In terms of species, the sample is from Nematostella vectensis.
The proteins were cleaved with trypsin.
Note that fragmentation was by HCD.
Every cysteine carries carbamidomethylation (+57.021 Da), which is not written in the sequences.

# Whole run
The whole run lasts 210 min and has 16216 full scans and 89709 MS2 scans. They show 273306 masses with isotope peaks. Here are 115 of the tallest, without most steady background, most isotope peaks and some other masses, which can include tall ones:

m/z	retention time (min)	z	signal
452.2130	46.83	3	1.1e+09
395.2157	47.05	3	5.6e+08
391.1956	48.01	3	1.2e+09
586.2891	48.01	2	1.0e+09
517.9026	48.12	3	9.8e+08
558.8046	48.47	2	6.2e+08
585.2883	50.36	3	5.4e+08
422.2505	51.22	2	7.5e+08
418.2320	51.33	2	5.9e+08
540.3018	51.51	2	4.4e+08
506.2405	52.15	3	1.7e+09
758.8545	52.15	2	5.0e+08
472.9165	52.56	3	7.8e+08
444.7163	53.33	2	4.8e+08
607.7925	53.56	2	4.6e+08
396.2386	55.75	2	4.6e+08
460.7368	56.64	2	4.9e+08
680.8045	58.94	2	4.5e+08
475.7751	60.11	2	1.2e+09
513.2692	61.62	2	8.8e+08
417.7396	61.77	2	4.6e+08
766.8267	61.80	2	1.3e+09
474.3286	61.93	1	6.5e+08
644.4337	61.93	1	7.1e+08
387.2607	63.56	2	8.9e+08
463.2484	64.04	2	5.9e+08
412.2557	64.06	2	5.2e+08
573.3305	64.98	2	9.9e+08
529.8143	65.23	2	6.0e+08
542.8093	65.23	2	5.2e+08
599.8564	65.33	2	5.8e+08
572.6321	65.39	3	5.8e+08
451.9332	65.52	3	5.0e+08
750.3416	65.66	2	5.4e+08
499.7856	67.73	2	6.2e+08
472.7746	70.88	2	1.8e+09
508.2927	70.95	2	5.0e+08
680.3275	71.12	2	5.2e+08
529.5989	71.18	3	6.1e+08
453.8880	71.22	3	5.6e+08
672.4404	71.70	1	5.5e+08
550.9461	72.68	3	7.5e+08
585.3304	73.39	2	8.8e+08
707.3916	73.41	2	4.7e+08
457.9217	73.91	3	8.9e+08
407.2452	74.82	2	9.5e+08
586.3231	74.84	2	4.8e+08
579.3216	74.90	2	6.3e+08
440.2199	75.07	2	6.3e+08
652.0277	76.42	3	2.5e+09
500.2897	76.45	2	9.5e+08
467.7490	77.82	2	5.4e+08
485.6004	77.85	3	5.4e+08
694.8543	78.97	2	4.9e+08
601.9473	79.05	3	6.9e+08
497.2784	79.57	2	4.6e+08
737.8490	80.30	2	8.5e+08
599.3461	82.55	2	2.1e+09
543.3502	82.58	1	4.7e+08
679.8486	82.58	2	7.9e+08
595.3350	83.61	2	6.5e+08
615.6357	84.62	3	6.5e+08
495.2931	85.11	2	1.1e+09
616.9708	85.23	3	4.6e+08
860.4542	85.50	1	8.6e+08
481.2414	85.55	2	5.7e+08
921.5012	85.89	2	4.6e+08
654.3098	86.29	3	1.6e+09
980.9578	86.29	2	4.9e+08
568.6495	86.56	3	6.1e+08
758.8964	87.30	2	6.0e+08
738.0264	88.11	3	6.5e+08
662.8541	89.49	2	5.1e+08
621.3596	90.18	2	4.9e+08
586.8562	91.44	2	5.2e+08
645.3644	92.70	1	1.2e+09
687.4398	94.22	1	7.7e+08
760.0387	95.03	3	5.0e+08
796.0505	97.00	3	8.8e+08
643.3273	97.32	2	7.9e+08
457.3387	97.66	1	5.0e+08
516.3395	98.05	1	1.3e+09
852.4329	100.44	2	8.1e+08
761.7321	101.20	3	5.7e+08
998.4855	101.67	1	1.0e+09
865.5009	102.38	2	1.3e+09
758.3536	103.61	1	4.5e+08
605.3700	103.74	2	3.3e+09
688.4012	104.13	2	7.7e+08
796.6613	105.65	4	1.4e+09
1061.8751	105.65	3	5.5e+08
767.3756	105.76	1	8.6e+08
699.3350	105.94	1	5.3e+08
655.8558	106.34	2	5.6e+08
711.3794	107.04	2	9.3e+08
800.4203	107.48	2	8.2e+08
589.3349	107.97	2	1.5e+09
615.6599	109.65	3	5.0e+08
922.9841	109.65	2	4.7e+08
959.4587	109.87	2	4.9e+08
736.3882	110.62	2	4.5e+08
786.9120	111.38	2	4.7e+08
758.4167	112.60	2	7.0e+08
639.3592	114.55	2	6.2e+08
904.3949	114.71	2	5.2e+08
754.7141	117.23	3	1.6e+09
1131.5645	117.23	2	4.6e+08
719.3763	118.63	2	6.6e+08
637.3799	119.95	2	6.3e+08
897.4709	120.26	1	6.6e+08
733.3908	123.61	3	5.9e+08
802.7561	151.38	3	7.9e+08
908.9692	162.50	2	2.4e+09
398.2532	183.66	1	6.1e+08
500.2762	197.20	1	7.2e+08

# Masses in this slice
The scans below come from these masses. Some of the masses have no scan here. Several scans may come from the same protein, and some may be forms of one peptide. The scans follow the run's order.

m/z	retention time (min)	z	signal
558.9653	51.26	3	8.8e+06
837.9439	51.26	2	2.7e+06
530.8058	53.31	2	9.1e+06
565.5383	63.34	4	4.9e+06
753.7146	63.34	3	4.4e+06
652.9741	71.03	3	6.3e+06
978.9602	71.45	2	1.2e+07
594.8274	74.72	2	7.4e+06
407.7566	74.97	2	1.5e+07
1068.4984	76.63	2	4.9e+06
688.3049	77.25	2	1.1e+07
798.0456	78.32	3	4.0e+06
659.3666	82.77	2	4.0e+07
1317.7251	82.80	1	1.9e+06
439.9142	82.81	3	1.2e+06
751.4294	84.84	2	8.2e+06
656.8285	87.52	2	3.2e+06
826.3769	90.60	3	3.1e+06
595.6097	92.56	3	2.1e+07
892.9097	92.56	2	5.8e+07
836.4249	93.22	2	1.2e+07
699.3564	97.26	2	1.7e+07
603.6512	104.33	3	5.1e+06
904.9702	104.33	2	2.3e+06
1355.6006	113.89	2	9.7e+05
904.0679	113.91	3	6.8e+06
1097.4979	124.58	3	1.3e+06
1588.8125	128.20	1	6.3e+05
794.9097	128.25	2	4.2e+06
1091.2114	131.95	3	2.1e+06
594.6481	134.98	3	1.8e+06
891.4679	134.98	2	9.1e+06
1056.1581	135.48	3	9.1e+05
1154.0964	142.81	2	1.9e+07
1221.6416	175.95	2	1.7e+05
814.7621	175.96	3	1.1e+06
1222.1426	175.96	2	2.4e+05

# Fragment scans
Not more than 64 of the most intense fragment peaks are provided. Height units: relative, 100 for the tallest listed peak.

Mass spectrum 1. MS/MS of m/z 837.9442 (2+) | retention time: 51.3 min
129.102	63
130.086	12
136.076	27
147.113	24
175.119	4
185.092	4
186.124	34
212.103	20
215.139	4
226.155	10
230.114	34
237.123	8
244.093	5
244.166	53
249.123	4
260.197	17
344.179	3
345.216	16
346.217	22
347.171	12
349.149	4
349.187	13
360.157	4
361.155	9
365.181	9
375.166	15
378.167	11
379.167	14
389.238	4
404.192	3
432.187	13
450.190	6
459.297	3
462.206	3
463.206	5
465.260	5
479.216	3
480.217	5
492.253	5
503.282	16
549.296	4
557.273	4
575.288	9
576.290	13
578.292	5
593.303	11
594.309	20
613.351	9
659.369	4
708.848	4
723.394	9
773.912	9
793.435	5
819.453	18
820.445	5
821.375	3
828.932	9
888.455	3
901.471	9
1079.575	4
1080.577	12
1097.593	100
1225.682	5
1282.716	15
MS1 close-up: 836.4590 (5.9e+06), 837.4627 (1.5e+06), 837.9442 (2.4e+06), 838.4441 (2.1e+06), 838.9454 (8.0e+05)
First choice: GATYGKPVNQGVNELK (near certain)
Assignments:
- y10, 1097.593
- y1-H2O, 129.102
- b3, 230.114
- int GK, 186.124
- imm Y, 136.076
- y1, 147.113
- b3-H2O, 212.103
- y2, 260.197
- y4, 503.282
- b4-H2O, 375.166
- y12, 1282.716
- int YGK, 349.187
- b5-H2O, 432.187
- y10-NH3, 1080.577
- y1-NH3, 130.086
- int KP, 226.155
- y13^2+, 723.394
- y8, 901.471
- y14^2+, 773.912
- y11^2+, 613.351
- p-H2O^2+, 828.932
- int NE, 244.093
- b6, 578.292
- y11, 1225.682
- y6, 659.369
- y10-H2O, 1079.575
- y10^2+, 549.296
- y3, 389.238
- b9, 888.455

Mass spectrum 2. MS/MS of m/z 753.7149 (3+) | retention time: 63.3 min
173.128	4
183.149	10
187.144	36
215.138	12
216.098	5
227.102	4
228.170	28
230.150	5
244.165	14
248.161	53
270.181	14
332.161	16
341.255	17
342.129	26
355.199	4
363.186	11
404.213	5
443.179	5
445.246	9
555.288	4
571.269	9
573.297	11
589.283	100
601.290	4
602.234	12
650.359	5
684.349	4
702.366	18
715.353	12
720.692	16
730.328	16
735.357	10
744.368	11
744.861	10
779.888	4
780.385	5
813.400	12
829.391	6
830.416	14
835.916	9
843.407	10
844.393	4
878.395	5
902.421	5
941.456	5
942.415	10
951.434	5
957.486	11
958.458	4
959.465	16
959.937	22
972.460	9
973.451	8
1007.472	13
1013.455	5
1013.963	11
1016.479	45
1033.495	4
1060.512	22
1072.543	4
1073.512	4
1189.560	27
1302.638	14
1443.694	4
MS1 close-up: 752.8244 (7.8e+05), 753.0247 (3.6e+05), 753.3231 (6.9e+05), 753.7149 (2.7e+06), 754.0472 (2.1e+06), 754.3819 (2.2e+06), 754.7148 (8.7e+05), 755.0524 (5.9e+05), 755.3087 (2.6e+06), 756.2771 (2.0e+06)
First choice: VKIDDEEKIETEQLPEDTK (near certain)
Assignments:
- y5, 589.283
- y2, 248.161
- y17^2+, 1016.479
- b2, 228.170
- y10, 1189.560
- int PED, 342.129
- y16^2+, 959.937
- y9, 1060.512
- y6, 702.366
- b3, 341.255
- y8, 959.465
- y18^3+, 720.692
- y11, 1302.638
- y7, 830.416
- y17-H2O^2+, 1007.472
- b12^2+, 715.353
- y7-NH3, 813.400
- b8, 957.486
- y3, 363.186
- y5-H2O, 571.269
- b14^2+, 835.916
- b7, 829.391
- y15^2+, 902.421
- y13^2+, 780.385
- y16-NH3^2+, 951.434
- y2-H2O, 230.150
- int PEDT, 443.179
- y8-H2O, 941.456
- int PE, 227.102
- y6-H2O, 684.349

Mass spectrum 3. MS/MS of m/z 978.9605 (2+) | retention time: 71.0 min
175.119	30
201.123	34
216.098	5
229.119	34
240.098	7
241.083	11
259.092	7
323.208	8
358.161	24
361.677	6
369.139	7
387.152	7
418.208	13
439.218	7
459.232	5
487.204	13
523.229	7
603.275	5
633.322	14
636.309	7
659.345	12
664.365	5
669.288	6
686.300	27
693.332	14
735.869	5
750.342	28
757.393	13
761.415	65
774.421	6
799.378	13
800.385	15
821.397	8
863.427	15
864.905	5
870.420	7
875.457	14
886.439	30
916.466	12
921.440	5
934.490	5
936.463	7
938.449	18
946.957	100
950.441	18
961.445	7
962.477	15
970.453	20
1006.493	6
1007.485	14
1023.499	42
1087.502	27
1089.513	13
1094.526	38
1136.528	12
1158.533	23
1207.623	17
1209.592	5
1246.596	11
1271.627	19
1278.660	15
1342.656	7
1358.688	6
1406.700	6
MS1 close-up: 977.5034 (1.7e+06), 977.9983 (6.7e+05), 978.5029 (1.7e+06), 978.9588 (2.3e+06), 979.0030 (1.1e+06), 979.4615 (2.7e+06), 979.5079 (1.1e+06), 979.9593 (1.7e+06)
First choice: DLEEQALAHEQAVNSM(ox)R (near certain)
Assignments:
- p-CH4SO^2+, 946.957
- y9-CH4SO, 1023.499
- b2, 229.119
- a2, 201.123
- y8-CH4SO, 886.439
- y1, 175.119
- y9, 1087.502
- b6, 686.300
- b3, 358.161
- y10, 1158.533
- p-NH3^2+, 970.453
- y11, 1271.627
- y8, 950.441
- y11-CH4SO, 1207.623
- y12-CH4SO, 1278.660
- y14^2+, 800.385
- b9, 1007.485
- y6, 693.332
- y7-CH4SO, 757.393
- b4, 487.204
- b7, 799.378
- b10, 1136.528
- y7, 821.397
- int EEQ, 387.152
- b8, 870.420
- y4, 523.229
- y12, 1342.656
- y11^2+, 636.309
- int EEQ-H2O, 369.139
- y15^2+, 864.905
- y16^2+, 921.440
- y13^2+, 735.869
- y4-CH4SO, 459.232

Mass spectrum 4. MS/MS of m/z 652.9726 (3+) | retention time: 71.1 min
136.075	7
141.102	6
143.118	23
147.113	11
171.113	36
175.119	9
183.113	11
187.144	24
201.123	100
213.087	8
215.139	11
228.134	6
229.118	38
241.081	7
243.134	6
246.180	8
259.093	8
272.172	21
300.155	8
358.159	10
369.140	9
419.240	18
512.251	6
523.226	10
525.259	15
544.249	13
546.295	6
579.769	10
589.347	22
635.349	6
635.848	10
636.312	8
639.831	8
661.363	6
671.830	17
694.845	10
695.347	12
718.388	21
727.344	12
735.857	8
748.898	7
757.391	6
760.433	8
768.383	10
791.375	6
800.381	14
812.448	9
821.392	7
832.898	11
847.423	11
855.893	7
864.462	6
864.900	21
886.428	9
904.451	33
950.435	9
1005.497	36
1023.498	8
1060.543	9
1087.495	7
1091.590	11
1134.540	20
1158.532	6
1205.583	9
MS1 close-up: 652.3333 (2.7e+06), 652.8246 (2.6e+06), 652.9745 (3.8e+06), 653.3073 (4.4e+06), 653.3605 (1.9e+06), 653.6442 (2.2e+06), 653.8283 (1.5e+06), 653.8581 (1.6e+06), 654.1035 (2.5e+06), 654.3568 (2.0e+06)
The same neutral mass as scan 3, at another charge and at about the same time. Recurring here: that scan's y7, y8, y9, y10, y11^2+, y13^2+, y14^2+ and y15^2+.
First choice: DLEEQALAHEQAVNSM(ox)R (near certain)
Assignments:
- a2, 201.123
- b2, 229.118
- y15^2+, 864.900
- y12^2+, 671.830
- y14^2+, 800.381
- y9^2+, 544.249
- y13-NH3^2+, 727.344
- y15-CH4SO^2+, 832.898
- y10^2+, 579.769
- y14-CH4SO^2+, 768.383
- y4, 523.226
- b3, 358.159
- y8, 950.435
- y1, 175.119
- y9-CH4SO, 1023.498
- y11^2+, 636.312
- y13^2+, 735.857
- y12-CH4SO^2+, 639.831
- y7, 821.392
- y9, 1087.495
- y15-H2O^2+, 855.893
- y10, 1158.532
- y14-H2O^2+, 791.375
- y7-CH4SO, 757.391
- y9-CH4SO^2+, 512.251

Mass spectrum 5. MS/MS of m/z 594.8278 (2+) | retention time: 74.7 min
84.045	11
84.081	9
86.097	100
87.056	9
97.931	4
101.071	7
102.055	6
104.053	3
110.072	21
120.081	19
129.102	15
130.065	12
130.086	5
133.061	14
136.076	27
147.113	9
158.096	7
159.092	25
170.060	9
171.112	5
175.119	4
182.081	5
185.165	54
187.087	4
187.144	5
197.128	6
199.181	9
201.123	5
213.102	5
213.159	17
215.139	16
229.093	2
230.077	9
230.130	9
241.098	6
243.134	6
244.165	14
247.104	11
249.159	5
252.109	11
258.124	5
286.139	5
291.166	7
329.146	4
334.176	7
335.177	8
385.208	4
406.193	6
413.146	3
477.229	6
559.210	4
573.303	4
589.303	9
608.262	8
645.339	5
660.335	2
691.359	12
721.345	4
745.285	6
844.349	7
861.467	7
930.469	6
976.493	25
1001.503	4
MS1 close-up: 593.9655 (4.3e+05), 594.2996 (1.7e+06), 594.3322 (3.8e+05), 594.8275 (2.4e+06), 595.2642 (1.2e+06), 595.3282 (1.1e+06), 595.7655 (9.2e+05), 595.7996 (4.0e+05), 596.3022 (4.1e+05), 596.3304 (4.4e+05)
First choice: VIDGLTLADSGK (near certain)
Assignments:
- imm L/I, 86.097
- a2, 185.165
- y10, 976.493
- b2, 213.159
- y1-H2O, 129.102
- y7, 691.359
- y1, 147.113
- imm K-NH3, 84.081
- y9, 861.467
- y3, 291.166
- y5, 477.229
- y4, 406.193
- y1-NH3, 130.086
- int IDG, 286.139
- b4, 385.208

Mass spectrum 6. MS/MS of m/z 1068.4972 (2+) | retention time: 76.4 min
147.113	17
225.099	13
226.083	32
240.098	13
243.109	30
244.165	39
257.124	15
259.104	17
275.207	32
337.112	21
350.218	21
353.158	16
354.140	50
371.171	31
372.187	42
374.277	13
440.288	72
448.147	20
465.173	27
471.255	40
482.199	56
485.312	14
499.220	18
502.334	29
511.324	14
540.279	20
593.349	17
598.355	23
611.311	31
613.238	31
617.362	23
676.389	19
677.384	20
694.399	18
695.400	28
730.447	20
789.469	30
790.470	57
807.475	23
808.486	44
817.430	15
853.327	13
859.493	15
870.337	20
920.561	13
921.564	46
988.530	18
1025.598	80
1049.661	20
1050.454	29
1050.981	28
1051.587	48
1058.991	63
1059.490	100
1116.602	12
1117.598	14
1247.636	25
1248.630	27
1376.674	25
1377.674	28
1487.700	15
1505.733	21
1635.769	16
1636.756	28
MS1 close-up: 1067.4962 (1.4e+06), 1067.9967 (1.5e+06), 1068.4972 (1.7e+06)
First choice: QNQQMQEMQEELDQVKK selected as M+2 (toss-up) / QNQQMQ(deam)EMQEELDQVKK selected as M+1 (toss-up)
Either deamidation, or the instrument picked a heavier isotope.
Assignments for the leading candidate:
- p-NH3^2+ M+1, 1059.490
- p-NH3^2+, 1058.991
- b4-NH3, 482.199
- b3-NH3, 354.140
- int DQVK, 471.255
- y2, 275.207
- b2-NH3, 226.083
- b3, 371.171
- b5-NH3, 613.238
- b2, 243.109
- y4, 502.334
- y11 M+1, 1377.674
- y10 M+1, 1248.630
- y10, 1247.636
- y11, 1376.674
- y5, 617.362
- b7-NH3, 870.337
- y6, 730.447
- b4, 499.220
- y8, 988.530
- y1, 147.113
- y13, 1635.769
- b3-H2O, 353.158
- y12-NH3, 1487.700
- y7, 859.493
- y4-NH3, 485.312
- y9 M+1, 1117.598
- b2-H2O, 225.099
- y3, 374.277
- y9, 1116.602

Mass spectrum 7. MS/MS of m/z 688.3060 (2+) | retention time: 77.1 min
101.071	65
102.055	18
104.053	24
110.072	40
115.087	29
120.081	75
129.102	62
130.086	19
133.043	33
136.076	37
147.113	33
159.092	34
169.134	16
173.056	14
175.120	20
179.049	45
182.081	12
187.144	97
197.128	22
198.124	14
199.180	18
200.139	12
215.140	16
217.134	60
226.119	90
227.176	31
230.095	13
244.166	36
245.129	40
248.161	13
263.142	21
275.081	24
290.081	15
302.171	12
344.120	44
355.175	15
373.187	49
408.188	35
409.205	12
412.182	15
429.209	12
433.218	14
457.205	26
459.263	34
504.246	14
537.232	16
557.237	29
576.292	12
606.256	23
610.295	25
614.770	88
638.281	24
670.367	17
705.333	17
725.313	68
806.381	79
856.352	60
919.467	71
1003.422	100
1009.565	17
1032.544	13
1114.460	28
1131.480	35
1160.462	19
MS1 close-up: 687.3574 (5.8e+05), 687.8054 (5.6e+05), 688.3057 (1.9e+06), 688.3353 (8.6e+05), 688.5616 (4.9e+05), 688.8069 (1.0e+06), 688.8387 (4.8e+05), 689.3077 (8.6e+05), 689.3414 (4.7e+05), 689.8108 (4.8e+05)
First choice: FPQFMSTECTK (near certain)
Assignments:
- y8, 1003.422
- y10^2+, 614.770
- imm F, 120.081
- y6, 725.313
- imm Q, 101.071
- y1-H2O, 129.102
- y7, 856.352
- a2, 217.134
- b3, 373.187
- b2, 245.129
- y9, 1131.480
- y3, 408.188
- imm C(cam), 133.043
- y1, 147.113
- y9-H2O^2+, 557.237
- y9-NH3, 1114.460
- y5, 638.281
- imm M, 104.053
- y10-NH3^2+, 606.256
- y1-NH3, 130.086
- imm E, 102.055
- y4, 537.232
- b3-H2O, 355.175
- y2, 248.161

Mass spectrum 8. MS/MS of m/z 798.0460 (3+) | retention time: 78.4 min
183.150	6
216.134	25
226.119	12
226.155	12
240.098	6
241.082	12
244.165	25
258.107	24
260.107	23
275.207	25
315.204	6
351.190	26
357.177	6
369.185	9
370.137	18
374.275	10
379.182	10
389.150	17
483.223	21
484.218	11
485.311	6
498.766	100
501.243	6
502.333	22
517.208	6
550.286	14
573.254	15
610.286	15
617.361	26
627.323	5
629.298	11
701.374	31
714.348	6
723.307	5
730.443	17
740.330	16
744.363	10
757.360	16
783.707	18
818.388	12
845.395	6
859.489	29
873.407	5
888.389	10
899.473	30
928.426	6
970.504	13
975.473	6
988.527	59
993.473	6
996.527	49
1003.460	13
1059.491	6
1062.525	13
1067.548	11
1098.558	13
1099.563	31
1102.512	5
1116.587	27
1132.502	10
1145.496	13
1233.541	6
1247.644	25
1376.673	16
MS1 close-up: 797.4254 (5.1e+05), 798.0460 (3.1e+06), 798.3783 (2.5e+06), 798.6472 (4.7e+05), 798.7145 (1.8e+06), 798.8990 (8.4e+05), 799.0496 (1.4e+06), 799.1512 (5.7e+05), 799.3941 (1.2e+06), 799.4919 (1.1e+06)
First choice: (carb)-SKQNQQMQEMQEELDQVKK (likely)
Assignments:
- y8, 988.527
- y9-NH3, 1099.563
- y7, 859.489
- y9, 1116.587
- y5, 617.361
- y2, 275.207
- int QE, 258.107
- int QM, 260.107
- y4, 502.333
- int MQE, 389.150
- y6, 730.443
- b6, 757.360
- b6-NH3, 740.330
- y11, 1376.673
- b9^2+, 573.254
- y9-NH3^2+, 550.286
- b9, 1145.496
- y16^2+, 1003.460
- y13^2+, 818.388
- b4-NH3, 484.218
- b5, 629.298
- b7, 888.389
- b6^2+, 379.182
- y12-NH3^2+, 744.363
- y3, 374.275
- b3-H2O, 369.185
- int QMQE, 517.208
- b4, 501.243
- y4-NH3, 485.311
- int QE-H2O, 240.098
- int LDQ, 357.177
- y14-H2O^2+, 873.407

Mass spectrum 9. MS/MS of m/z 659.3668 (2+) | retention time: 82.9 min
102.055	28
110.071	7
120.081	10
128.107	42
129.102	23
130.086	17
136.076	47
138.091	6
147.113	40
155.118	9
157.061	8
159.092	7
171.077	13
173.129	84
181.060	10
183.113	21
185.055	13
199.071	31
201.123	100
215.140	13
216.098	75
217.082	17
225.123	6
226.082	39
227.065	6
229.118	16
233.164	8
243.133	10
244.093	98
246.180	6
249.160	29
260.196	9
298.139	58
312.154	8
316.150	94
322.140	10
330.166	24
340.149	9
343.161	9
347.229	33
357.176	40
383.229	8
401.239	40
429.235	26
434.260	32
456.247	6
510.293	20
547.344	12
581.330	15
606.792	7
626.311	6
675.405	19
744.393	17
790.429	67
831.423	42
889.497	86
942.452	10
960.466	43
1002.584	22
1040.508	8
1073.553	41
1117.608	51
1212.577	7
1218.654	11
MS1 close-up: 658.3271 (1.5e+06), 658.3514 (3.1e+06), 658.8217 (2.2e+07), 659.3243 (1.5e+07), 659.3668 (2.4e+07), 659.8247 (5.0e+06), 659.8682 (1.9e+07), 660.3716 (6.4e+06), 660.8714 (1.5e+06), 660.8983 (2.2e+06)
First choice: VTDIVDQISTVK (near certain)
Assignments:
- b2, 201.123
- int DQ, 244.093
- b3, 316.150
- y8, 889.497
- a2, 173.129
- int DQ-CO, 216.098
- y7, 790.429
- b3-H2O, 298.139
- y10, 1117.608
- y1, 147.113
- int DQI, 357.176
- a4, 401.239
- y3, 347.229
- y4, 434.260
- int TD-H2O, 199.071
- b4, 429.235
- int TDI, 330.166
- y1-H2O, 129.102
- y9, 1002.584
- b2-H2O, 183.113
- b5-H2O, 510.293
- y6, 675.405
- int TD, 217.082
- y1-NH3, 130.086
- int DI, 229.118
- y5, 547.344
- y11, 1218.654
- int VDQ, 343.161
- int TDI-H2O, 312.154
- y2, 246.180
- int IVDQ, 456.247

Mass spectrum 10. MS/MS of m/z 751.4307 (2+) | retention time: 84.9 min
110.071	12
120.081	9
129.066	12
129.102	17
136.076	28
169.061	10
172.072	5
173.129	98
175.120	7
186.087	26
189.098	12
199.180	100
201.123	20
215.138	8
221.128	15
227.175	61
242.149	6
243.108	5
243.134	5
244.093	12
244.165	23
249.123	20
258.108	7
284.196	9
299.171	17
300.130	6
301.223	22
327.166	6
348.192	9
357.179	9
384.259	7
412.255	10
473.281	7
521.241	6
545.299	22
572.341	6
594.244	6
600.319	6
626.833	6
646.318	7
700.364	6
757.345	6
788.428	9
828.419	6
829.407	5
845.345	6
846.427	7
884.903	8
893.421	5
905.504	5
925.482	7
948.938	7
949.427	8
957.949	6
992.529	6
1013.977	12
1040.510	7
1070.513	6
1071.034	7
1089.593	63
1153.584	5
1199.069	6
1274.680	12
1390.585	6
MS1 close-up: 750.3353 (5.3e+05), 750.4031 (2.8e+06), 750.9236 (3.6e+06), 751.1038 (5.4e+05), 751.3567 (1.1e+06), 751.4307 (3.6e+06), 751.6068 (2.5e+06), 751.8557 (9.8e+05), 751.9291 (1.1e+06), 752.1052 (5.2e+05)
First choice: LIGQPSGYIQSLPK selected as M+1 (near certain)
Assignments:
- a2, 199.180
- y10, 1089.593
- b2, 227.175
- imm Y, 136.076
- y2, 244.165
- y10^2+, 545.299
- y1-H2O, 129.102
- int IGQ, 299.171
- y12, 1274.680
- b4, 412.255
- b3, 284.196
- a4, 384.259
- int PSGYIQ, 646.318
- y5, 572.341
- y11-H2O^2+, 600.319
- y8, 905.504

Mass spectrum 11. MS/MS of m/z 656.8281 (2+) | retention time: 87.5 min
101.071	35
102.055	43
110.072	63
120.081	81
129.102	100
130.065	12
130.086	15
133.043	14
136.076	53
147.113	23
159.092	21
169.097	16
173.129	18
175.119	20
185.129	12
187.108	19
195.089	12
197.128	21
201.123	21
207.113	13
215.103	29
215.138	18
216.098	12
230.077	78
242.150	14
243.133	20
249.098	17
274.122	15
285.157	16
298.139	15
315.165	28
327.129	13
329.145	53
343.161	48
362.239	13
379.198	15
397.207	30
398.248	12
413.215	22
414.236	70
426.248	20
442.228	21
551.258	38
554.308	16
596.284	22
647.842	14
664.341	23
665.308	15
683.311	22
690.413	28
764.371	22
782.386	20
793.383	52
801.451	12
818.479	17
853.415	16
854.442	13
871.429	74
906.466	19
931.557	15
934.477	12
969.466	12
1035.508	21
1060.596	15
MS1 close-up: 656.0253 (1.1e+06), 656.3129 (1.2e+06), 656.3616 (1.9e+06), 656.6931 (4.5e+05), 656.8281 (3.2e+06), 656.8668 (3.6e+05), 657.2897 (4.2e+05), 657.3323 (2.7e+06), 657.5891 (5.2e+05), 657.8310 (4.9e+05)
First choice: not identified

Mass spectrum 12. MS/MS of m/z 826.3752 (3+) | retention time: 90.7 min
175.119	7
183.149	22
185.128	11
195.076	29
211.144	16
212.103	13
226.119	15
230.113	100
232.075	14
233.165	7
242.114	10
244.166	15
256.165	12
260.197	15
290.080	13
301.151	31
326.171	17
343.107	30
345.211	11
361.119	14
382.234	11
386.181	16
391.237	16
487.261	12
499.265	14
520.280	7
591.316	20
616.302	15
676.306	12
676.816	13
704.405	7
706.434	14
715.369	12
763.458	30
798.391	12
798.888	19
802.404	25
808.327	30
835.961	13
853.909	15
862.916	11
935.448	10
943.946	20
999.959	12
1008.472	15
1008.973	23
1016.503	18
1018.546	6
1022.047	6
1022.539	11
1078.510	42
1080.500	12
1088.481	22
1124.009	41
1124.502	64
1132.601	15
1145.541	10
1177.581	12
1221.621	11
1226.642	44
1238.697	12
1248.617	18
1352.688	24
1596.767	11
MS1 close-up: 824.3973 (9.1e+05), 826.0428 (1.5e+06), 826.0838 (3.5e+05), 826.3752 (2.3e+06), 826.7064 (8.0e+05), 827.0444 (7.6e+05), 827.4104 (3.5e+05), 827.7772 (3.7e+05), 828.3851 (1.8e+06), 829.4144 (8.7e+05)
First choice: no peptide assigned

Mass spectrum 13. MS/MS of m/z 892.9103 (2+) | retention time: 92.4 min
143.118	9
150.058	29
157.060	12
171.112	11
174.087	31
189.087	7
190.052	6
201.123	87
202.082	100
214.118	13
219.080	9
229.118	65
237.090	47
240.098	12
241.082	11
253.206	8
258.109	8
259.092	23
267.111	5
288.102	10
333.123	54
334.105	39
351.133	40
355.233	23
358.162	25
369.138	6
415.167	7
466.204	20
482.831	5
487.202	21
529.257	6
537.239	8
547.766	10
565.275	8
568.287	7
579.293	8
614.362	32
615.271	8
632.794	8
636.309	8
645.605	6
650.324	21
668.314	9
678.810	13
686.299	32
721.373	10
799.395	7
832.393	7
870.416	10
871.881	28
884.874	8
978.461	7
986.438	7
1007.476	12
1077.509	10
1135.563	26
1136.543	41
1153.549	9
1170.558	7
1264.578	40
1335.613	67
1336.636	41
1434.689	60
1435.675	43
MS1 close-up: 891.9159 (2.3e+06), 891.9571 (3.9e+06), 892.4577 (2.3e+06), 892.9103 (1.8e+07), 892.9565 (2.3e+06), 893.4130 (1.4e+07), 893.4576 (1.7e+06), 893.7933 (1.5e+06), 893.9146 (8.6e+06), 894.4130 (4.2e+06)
Relative to scan 4, the neutral mass is about 172.09 Da lighter. The peaks in common include scan 4's b2 and b3. Shifted by that mass: that scan's y4 to 351.133 (y3 here), y10 to 986.438 (y9 here).
First choice: DLEEQALAHEQAVNSM (near certain)
Assignments:
- int NS, 202.082
- a2, 201.123
- b12, 1335.613
- b2, 229.118
- b13, 1434.689
- y3-H2O, 333.123
- y2, 237.090
- y3, 351.133
- b11, 1264.578
- y3-NH3, 334.105
- b6, 686.299
- int NS-CO, 174.087
- y1, 150.058
- b3, 358.162
- int EE, 259.092
- b4, 487.202
- int AHEQ, 466.204
- int VN, 214.118
- b9, 1007.476
- int EQ-H2O, 240.098
- int EE-H2O, 241.082
- int AV, 171.112
- b8, 870.416
- y2-H2O, 219.080
- int AV-CO, 143.118
- b12^2+, 668.314
- int EQ, 258.109
- b11^2+, 632.794
- y9, 986.438
- y11, 1170.558
- int HE, 267.111

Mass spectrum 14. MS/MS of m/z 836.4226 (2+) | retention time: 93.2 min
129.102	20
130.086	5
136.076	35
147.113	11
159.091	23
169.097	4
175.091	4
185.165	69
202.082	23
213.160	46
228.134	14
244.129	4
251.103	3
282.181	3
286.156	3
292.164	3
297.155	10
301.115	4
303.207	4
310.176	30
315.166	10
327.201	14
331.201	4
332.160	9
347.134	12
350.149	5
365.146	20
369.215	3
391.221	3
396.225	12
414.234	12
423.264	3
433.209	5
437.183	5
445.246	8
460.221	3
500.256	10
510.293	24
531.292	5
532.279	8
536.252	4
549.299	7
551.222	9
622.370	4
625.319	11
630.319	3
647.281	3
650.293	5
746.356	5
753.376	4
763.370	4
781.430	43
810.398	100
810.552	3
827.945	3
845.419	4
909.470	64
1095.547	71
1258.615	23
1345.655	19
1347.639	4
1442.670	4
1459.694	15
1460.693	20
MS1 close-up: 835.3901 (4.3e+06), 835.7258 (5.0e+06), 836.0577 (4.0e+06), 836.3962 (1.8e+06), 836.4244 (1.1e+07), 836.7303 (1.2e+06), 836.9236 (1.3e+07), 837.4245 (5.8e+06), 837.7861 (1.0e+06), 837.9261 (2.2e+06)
First choice: VLNSYWVGQDSIYK (near certain)
Assignments:
- y7, 810.398
- y9, 1095.547
- a2, 185.165
- y8, 909.470
- b2, 213.160
- imm Y, 136.076
- y2, 310.176
- y4, 510.293
- imm W, 159.091
- y10, 1258.615
- int NS, 202.082
- y1-H2O, 129.102
- int NSY, 365.146
- y12 M+1, 1460.693
- y11, 1345.655
- y12, 1459.694
- b3, 327.201
- int LN, 228.134
- int NSY-H2O, 347.134
- b4-H2O, 396.225
- b4, 414.234
- y1, 147.113
- y5, 625.319
- int LNS-H2O, 297.155
- int LNS, 315.166
- int NSYW, 551.222
- int SYW, 437.183
- int YW, 350.149
- y1-NH3, 130.086
- b6-NH3, 746.356
- y6, 753.376
- int GQD, 301.115
- y12-NH3, 1442.670
- b7-NH3, 845.419
- b6, 763.370
- int SYWV, 536.252
- int WV, 286.156
- y3, 423.264
- y2-H2O, 292.164
- int SY, 251.103

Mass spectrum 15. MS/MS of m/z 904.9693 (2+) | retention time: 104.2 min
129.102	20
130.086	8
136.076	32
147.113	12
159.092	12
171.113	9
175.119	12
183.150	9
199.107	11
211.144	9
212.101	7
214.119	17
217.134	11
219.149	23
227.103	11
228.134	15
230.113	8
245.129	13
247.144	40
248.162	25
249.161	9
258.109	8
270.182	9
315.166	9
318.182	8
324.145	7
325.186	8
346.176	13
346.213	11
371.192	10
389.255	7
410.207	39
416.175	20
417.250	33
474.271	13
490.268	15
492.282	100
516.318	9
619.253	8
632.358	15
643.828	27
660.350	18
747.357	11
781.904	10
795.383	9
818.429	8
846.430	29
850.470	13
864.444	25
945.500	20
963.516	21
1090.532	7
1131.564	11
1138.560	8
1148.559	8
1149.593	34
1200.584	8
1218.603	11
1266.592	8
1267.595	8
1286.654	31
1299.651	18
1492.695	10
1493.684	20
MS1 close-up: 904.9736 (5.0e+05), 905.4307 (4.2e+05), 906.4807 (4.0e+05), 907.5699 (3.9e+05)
First choice: FVYIHWVGESVPFTK (near certain)
Assignments:
- y4, 492.282
- b2, 247.144
- b3, 410.207
- y10, 1149.593
- imm Y, 136.076
- y11, 1286.654
- b6, 846.430
- y11^2+, 643.828
- y8, 864.444
- y2, 248.162
- a2, 219.149
- y9, 963.516
- y1-H2O, 129.102
- b7, 945.500
- b11-H2O, 1299.651
- b5, 660.350
- a5, 632.358
- y4-H2O, 474.271
- int PF, 245.129
- int PFT, 346.176
- y1, 147.113
- imm W, 159.092
- int PF-CO, 217.134
- b10, 1218.603
- b9, 1131.564
- y13^2+, 781.904
- b10-H2O, 1200.584
- y1-NH3, 130.086
- int HW, 324.145

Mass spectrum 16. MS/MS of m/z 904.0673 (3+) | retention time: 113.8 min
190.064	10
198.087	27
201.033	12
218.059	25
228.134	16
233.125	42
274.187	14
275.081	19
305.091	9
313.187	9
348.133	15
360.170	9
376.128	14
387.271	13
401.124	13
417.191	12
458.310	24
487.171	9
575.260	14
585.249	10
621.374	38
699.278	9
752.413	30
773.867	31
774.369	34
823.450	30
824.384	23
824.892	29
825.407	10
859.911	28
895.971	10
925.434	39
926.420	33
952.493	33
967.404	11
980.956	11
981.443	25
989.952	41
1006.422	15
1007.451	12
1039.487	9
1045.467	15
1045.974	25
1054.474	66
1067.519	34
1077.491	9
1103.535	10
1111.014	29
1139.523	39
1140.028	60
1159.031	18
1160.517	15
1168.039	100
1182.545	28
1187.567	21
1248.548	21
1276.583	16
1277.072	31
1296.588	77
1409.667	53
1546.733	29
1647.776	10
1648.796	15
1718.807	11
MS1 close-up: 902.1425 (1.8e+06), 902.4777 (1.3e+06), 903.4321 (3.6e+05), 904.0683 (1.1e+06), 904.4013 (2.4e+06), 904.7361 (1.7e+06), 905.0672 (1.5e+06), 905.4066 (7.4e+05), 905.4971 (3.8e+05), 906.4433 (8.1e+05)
First choice: ASGCGGLEEMATHLNDDEAMYALVR (near certain)
Assignments:
- y21^2+, 1168.039
- y11, 1296.588
- y18^2+, 1054.474
- y20^2+ M+1, 1140.028
- y12, 1409.667
- y17^2+, 989.952
- y20^2+, 1139.523
- y16^2+, 925.434
- y5, 621.374
- y9, 1067.519
- y13^2+ M+1, 774.369
- y8, 952.493
- y13^2+, 773.867
- y6, 752.413
- y7, 823.450
- y14^2+ M+1, 824.892
- y19^2+, 1111.014
- y13, 1546.733
- y10, 1182.545
- y15^2+, 859.911
- b3-H2O, 198.087
- int GC, 218.059
- y18-H2O^2+ M+1, 1045.974
- y17-NH3^2+, 981.443
- y4, 458.310
- y14^2+, 824.384
- int GCG, 275.081
- y21-H2O^2+, 1159.031
- int LN, 228.134
- a4, 348.133
- y18-H2O^2+, 1045.467
- b4, 376.128
- y2, 274.187
- y3, 387.271
- y17-H2O^2+, 980.956
- y15, 1718.807
- b7-H2O, 585.249
- y14, 1647.776
- int GC-CO, 190.064
- int SGC, 305.091

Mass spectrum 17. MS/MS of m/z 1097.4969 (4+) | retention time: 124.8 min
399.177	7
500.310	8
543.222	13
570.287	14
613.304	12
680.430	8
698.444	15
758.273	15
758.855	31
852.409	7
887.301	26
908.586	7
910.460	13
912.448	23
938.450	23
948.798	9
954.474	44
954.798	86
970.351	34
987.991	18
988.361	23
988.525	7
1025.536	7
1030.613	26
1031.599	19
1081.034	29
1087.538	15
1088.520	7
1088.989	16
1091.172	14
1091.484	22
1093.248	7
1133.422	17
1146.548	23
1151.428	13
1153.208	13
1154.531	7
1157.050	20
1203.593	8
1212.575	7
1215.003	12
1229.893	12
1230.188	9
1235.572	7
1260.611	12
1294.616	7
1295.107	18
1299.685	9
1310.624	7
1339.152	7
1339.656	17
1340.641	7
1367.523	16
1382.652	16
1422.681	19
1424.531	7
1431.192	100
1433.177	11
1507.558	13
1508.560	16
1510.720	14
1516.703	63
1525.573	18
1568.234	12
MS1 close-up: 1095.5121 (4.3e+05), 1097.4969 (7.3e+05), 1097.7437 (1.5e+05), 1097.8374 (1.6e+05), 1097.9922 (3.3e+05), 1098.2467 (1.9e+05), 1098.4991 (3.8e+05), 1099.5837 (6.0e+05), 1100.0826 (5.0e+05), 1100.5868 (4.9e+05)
First choice: TLSVMARTQVNNSDGDGSTYSLNTYSNSNNDLIDQQYTQA selected as M+1 (long shot)
Assignments:
- b9, 988.525

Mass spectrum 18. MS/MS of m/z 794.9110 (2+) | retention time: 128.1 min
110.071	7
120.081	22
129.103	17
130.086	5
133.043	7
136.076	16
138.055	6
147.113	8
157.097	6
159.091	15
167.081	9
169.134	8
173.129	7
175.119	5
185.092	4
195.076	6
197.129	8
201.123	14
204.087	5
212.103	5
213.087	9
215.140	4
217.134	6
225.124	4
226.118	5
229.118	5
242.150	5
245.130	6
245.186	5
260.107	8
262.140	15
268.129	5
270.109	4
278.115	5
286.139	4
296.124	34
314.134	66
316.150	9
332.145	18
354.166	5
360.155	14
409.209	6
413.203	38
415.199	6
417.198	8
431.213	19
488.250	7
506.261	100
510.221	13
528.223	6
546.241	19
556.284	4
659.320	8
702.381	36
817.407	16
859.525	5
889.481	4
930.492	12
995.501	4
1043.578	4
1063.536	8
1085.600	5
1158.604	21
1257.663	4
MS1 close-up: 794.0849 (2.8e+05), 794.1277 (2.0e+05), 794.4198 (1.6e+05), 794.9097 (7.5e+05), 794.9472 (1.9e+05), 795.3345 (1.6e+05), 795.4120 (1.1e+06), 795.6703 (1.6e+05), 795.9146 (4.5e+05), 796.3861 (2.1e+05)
First choice: (ac)-STTVDIIDPVPFDK (near certain)
Assignments:
- y4, 506.261
- b3-H2O, 314.134
- b4-H2O, 413.203
- y6, 702.381
- imm F, 120.081
- y10, 1158.604
- b5, 546.241
- b4, 431.213
- b3, 332.145
- y1-H2O, 129.103
- y7, 817.407
- y2, 262.140
- int PFD, 360.155
- int TV, 201.123
- y8, 930.492
- int TVD, 316.150
- b2-H2O, 213.087
- y1, 147.113
- int TTVD, 417.198
- int PV, 197.129
- b6, 659.320
- int PV-CO, 169.134
- y4-H2O, 488.250
- int TV-CO, 173.129
- int PF, 245.130
- int PF-CO, 217.134
- y3, 409.209
- int DI, 229.118
- y1-NH3, 130.086
- y9, 1043.578
- y11, 1257.663

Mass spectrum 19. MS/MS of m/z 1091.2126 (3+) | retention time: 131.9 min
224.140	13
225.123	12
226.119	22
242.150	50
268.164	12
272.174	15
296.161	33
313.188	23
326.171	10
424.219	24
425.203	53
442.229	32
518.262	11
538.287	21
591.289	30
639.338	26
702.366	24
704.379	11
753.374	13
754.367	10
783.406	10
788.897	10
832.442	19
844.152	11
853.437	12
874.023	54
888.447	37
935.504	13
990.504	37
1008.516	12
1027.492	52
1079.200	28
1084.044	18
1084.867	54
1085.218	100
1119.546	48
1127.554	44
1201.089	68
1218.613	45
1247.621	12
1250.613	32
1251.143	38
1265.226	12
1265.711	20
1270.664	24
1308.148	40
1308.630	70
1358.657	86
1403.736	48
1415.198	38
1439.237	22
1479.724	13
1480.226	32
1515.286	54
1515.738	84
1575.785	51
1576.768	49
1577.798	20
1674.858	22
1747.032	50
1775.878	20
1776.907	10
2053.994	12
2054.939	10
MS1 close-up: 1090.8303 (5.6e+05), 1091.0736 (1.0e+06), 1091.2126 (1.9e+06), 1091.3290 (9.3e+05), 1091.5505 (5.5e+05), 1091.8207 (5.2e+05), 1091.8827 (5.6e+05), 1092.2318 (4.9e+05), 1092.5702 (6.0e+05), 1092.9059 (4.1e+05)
First choice: QIAELTDVFSIYDTVGDGKVESAQLGEVMR selected as M+1 (near certain)
Assignments:
- p-NH3^3+, 1085.218
- y25^2+, 1358.657
- y22^2+, 1201.089
- p-H2O^3+, 1084.867
- b4-NH3, 425.203
- y19^2+, 1027.492
- y15, 1575.785
- b2, 242.150
- y13, 1403.736
- y10, 1119.546
- y11, 1218.613
- y21^2+, 1127.554
- y24^2+, 1308.148
- y26^2+, 1415.198
- y17^2+, 888.447
- y9, 990.504
- b3-NH3, 296.161
- y27^2+ M+1, 1480.226
- b4, 442.229
- y23^2+, 1250.613
- y5, 591.289
- b6-NH3, 639.338
- y13^2+, 702.366
- b4-H2O, 424.219
- b3, 313.188
- y16, 1674.858
- b5-NH3, 538.287
- y17, 1775.878
- y7, 832.442
- y20^2+, 1084.044
- b7-H2O, 753.374
- y27^2+, 1479.724
- b2-H2O, 224.140
- b8-NH3, 853.437
- b2-NH3, 225.123
- y19, 2053.994
- y6, 704.379
- b7-NH3, 754.367

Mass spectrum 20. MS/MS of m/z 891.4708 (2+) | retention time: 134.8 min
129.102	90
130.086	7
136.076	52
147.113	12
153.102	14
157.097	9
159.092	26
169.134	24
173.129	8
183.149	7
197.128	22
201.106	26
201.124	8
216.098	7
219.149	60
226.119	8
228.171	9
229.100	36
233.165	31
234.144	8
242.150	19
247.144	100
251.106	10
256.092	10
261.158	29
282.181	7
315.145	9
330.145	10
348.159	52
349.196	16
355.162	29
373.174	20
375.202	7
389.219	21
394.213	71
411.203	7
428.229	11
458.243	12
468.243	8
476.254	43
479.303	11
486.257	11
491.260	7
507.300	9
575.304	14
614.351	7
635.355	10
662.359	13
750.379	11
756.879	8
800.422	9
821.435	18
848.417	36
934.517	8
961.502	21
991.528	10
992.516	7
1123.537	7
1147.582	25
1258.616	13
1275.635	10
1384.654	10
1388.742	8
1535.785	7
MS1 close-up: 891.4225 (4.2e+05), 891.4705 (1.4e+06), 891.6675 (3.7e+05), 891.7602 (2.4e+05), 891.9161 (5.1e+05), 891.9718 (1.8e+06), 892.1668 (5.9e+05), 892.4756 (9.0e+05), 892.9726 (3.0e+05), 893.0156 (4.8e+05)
First choice: FVFIQWIGESVKPMT (near certain)
Assignments:
- b2, 247.144
- b3, 394.213
- a2, 219.149
- y3, 348.159
- y4, 476.254
- y8, 848.417
- int PM, 229.100
- int FI-CO, 233.165
- int FI, 261.158
- int PM-CO, 201.106
- imm W, 159.092
- y10, 1147.582
- int FIQ, 389.219
- y9, 961.502
- int GESV, 373.174
- int IQ, 242.150
- b6, 821.435
- y6, 662.359
- y11-NH3, 1258.616
- y4-H2O, 458.243
- int IQW, 428.229
- a4, 479.303
- y11, 1275.635
- b5, 635.355
- y2, 251.106
- y3-H2O, 330.145
- int VK, 228.171
- b4, 507.300
- int QW, 315.145
- b7, 934.517
- y13, 1535.785

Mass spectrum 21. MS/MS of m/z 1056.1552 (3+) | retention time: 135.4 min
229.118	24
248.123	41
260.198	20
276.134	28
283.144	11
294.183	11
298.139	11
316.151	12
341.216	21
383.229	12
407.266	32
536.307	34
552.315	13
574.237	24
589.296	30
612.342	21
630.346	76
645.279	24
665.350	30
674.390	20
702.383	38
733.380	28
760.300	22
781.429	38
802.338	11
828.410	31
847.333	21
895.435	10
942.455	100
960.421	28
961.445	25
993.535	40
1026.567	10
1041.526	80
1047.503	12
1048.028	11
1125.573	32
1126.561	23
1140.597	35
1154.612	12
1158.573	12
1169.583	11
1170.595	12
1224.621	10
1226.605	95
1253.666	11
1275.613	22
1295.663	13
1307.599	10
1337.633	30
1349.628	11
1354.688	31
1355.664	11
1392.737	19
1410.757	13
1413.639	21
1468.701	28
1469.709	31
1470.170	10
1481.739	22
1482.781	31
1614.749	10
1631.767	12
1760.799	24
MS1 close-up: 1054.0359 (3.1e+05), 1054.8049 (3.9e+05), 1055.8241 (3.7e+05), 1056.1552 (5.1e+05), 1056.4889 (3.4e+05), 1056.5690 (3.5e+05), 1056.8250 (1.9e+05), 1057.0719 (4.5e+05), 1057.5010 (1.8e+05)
First choice: LSDEEADSLFQAVEYNQGQVNYEEFIK selected as M+1 (very likely)
Assignments:
- y7, 942.455
- y10, 1226.605
- y8, 1041.526
- y4, 536.307
- y3, 407.266
- y12 M+1, 1469.709
- y6, 828.410
- y11-NH3, 1337.633
- y5, 665.350
- int FQ, 276.134
- b9, 960.421
- y12, 1468.701
- b6, 645.279
- int VE, 229.118
- b5, 574.237
- y14, 1760.799
- b7, 760.300
- b8, 847.333
- y2, 260.198
- y13, 1631.767
- b3, 316.151
- y9 M+1, 1170.595
- y9, 1169.583
- b3-H2O, 298.139
- y13-NH3, 1614.749

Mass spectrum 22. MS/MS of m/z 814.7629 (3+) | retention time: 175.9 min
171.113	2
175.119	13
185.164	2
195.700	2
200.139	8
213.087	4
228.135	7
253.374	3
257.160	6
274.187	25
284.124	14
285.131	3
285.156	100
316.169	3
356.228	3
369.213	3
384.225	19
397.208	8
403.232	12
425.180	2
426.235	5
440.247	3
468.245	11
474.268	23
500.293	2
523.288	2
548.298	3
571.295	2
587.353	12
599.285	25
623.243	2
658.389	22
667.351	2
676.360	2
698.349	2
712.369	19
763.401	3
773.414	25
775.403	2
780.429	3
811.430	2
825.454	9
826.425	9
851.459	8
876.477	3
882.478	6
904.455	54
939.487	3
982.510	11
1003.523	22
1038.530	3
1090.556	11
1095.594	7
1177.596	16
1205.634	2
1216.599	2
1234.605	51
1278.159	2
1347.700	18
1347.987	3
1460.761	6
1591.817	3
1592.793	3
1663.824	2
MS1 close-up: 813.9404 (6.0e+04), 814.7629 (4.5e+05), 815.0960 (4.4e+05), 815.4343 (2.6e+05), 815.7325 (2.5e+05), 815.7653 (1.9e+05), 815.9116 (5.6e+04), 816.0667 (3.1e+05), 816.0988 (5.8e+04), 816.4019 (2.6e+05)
First choice: GVQVPDAIAMIIGSSVMDAIAEVR (near certain)
Assignments:
- b3, 285.156
- y8, 904.455
- y12, 1234.605
- int PDAIAM, 599.285
- y7, 773.414
- y2, 274.187
- y4, 474.268
- y6, 658.389
- y9, 1003.523
- b4, 384.225
- y13, 1347.700
- y11, 1177.596
- int PDA, 284.124
- y1, 175.119
- y3, 403.232
- y5, 587.353
- b10, 982.510
- y10, 1090.556
- int PDAIA, 468.245
- int PDAI, 397.208
- int VQ-CO, 200.139
- b9, 851.459
- b11, 1095.594
- int VQ, 228.135
- y14, 1460.761
- a3, 257.160
- int PD, 213.087
- b8, 780.429
- a4, 356.228
- y15, 1591.817
- int IAM, 316.169
- b8-NH3, 763.401
- y12-H2O, 1216.599
- int IG, 171.113
- b7, 667.351

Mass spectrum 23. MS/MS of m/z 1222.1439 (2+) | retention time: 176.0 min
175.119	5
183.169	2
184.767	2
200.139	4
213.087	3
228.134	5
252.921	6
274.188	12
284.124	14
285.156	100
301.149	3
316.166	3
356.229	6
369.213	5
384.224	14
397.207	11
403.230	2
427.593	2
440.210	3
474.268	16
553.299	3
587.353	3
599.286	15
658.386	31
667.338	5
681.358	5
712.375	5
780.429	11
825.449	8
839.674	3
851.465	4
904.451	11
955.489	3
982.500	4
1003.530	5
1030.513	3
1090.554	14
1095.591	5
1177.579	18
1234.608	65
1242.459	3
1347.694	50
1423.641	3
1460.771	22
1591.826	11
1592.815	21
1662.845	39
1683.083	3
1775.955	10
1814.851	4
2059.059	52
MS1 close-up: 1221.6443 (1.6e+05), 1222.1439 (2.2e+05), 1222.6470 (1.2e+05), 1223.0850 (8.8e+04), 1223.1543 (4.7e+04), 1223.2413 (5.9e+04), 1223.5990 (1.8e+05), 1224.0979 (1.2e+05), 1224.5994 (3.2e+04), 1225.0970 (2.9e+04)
First choice: GVQVPDAIAMIIGSSVMDAIAEVR selected as M+1 (near certain)
Assignments:
- b3, 285.156
- y12, 1234.608
- y20, 2059.059
- y13, 1347.694
- y16, 1662.845
- y6, 658.386
- y14, 1460.771
- y11, 1177.579
- y4, 474.268
- int PDAIAM, 599.286
- b4, 384.224
- y10, 1090.554
- int PDA, 284.124
- y2, 274.188
- b8, 780.429
- y15, 1591.826
- int PDAI, 397.207
- y8, 904.451
- y17, 1775.955
- a4, 356.229
- int VQ, 228.134
- b7, 667.338
- y1, 175.119
- y9, 1003.530
- b11, 1095.591
- b9, 851.465
- b10, 982.500
- int VQ-CO, 200.139
- y5, 587.353
- int PD, 213.087
- y3, 403.230

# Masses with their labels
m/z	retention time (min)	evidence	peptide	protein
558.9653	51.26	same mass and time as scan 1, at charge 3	GATYGKPVNQGVNELK	Ribosomal protein L15 (A7SWD4)
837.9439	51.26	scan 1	GATYGKPVNQGVNELK	Ribosomal protein L15 (A7SWD4)
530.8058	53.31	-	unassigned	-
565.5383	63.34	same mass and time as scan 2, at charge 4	VKIDDEEKIETEQLPEDTK	Nucleosome assembly protein 1-like 1 (A7RZK7)
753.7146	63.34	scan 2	VKIDDEEKIETEQLPEDTK	Nucleosome assembly protein 1-like 1 (A7RZK7)
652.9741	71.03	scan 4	DLEEQALAHEQAVNSM(ox)R	Myosin motor domain-containing protein (A7RUF8)
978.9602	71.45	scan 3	DLEEQALAHEQAVNSM(ox)R	Myosin motor domain-containing protein (A7RUF8)
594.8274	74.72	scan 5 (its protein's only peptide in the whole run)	VIDGLTLADSGK	C-factor (A7RW42) (rests on one peptide)
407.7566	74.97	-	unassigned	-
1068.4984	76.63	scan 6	QNQQMQEMQEELDQVKK selected as M+2 (uncertain)	Myosin motor domain-containing protein (A7RUF8)
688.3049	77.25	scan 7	FPQFMSTECTK	v1g239676
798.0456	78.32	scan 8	(carb)-SKQNQQMQEMQEELDQVKK (uncertain)	Myosin motor domain-containing protein (A7RUF8), if the peptide is right
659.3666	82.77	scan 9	VTDIVDQISTVK	Coactosin-like protein (A7RMX1)
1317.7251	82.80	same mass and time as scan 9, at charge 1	VTDIVDQISTVK	Coactosin-like protein (A7RMX1)
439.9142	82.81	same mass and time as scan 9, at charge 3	VTDIVDQISTVK	Coactosin-like protein (A7RMX1)
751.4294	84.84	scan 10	LIGQPSGYIQSLPK selected as M+1	Nucleosome assembly protein 1-like 1 (A7RZK7)
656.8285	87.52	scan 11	unassigned	-
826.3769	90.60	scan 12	unassigned	-
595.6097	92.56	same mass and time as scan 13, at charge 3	DLEEQALAHEQAVNSM	Myosin motor domain-containing protein (A7RUF8)
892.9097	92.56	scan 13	DLEEQALAHEQAVNSM	Myosin motor domain-containing protein (A7RUF8)
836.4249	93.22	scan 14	VLNSYWVGQDSIYK	Ribosomal protein L15 (A7SWD4)
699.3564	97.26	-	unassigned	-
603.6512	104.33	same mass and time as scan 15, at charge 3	FVYIHWVGESVPFTK	Coactosin-like protein (A7RMX1)
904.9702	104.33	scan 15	FVYIHWVGESVPFTK	Coactosin-like protein (A7RMX1)
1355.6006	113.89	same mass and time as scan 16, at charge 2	ASGCGGLEEMATHLNDDEAMYALVR	Coactosin-like protein (A7RMX1)
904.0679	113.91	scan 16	ASGCGGLEEMATHLNDDEAMYALVR	Coactosin-like protein (A7RMX1)
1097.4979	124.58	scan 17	TLSVMARTQVNNSDGDGSTYSLNTYSNSNNDLIDQQYTQA selected as M+1 (only a guess)	-
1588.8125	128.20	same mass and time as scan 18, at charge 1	(ac)-STTVDIIDPVPFDK	Coactosin-like protein (A7RMX1)
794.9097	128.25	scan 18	(ac)-STTVDIIDPVPFDK	Coactosin-like protein (A7RMX1)
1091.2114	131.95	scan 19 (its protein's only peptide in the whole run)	QIAELTDVFSIYDTVGDGKVESAQLGEVMR selected as M+1	EF-hand domain-containing protein (A7RVT6) (rests on one peptide)
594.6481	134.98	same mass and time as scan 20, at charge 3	FVFIQWIGESVKPMT	Coactosin-like protein (A7RMX1)
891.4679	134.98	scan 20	FVFIQWIGESVKPMT	Coactosin-like protein (A7RMX1)
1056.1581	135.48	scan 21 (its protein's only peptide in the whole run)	LSDEEADSLFQAVEYNQGQVNYEEFIK selected as M+1	EF-hand domain-containing protein (A7RVT6) (rests on one peptide)
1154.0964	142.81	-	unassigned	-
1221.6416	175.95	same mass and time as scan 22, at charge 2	GVQVPDAIAMIIGSSVMDAIAEVR	Coactosin-like protein (A7RMX1)
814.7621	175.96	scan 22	GVQVPDAIAMIIGSSVMDAIAEVR	Coactosin-like protein (A7RMX1)
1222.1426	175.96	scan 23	GVQVPDAIAMIIGSSVMDAIAEVR selected as M+1	Coactosin-like protein (A7RMX1)

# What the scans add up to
- Scans 1 and 14: 2 peptides of Ribosomal protein L15 (NEMVEDRAFT_v1g194235, A7SWD4). These scans cover residues 78-93 and 115-128 of its 204 residues.
- Scans 2 and 10: 2 peptides of Nucleosome assembly protein 1-like 1 (NEMVEDRAFT_v1g236778, A7RZK7). These scans cover residues 48-61 and 155-173 of its 412 residues.
- Scans 3, 4, 6 and 13: 3 peptides of Myosin motor domain-containing protein (NEMVEDRAFT_v1g60683, A7RUF8). These scans cover residues 459-475 and 478-494 of its 513 residues. Scan 8 may belong here too.
- Scans 9, 15, 16, 18, 20, 22 and 23: 6 peptides of Coactosin-like protein (NEMVEDRAFT_v1g199483, A7RMX1). These scans cover residues 2-15, 46-70, 83-97, 175-198 and 249-275 of its 304 residues.
- Scans 19 and 21: 2 peptides of EF-hand domain-containing protein (NEMVEDRAFT_v1g236688, A7RVT6). These scans cover residues 9-38 and 121-147 of its 152 residues.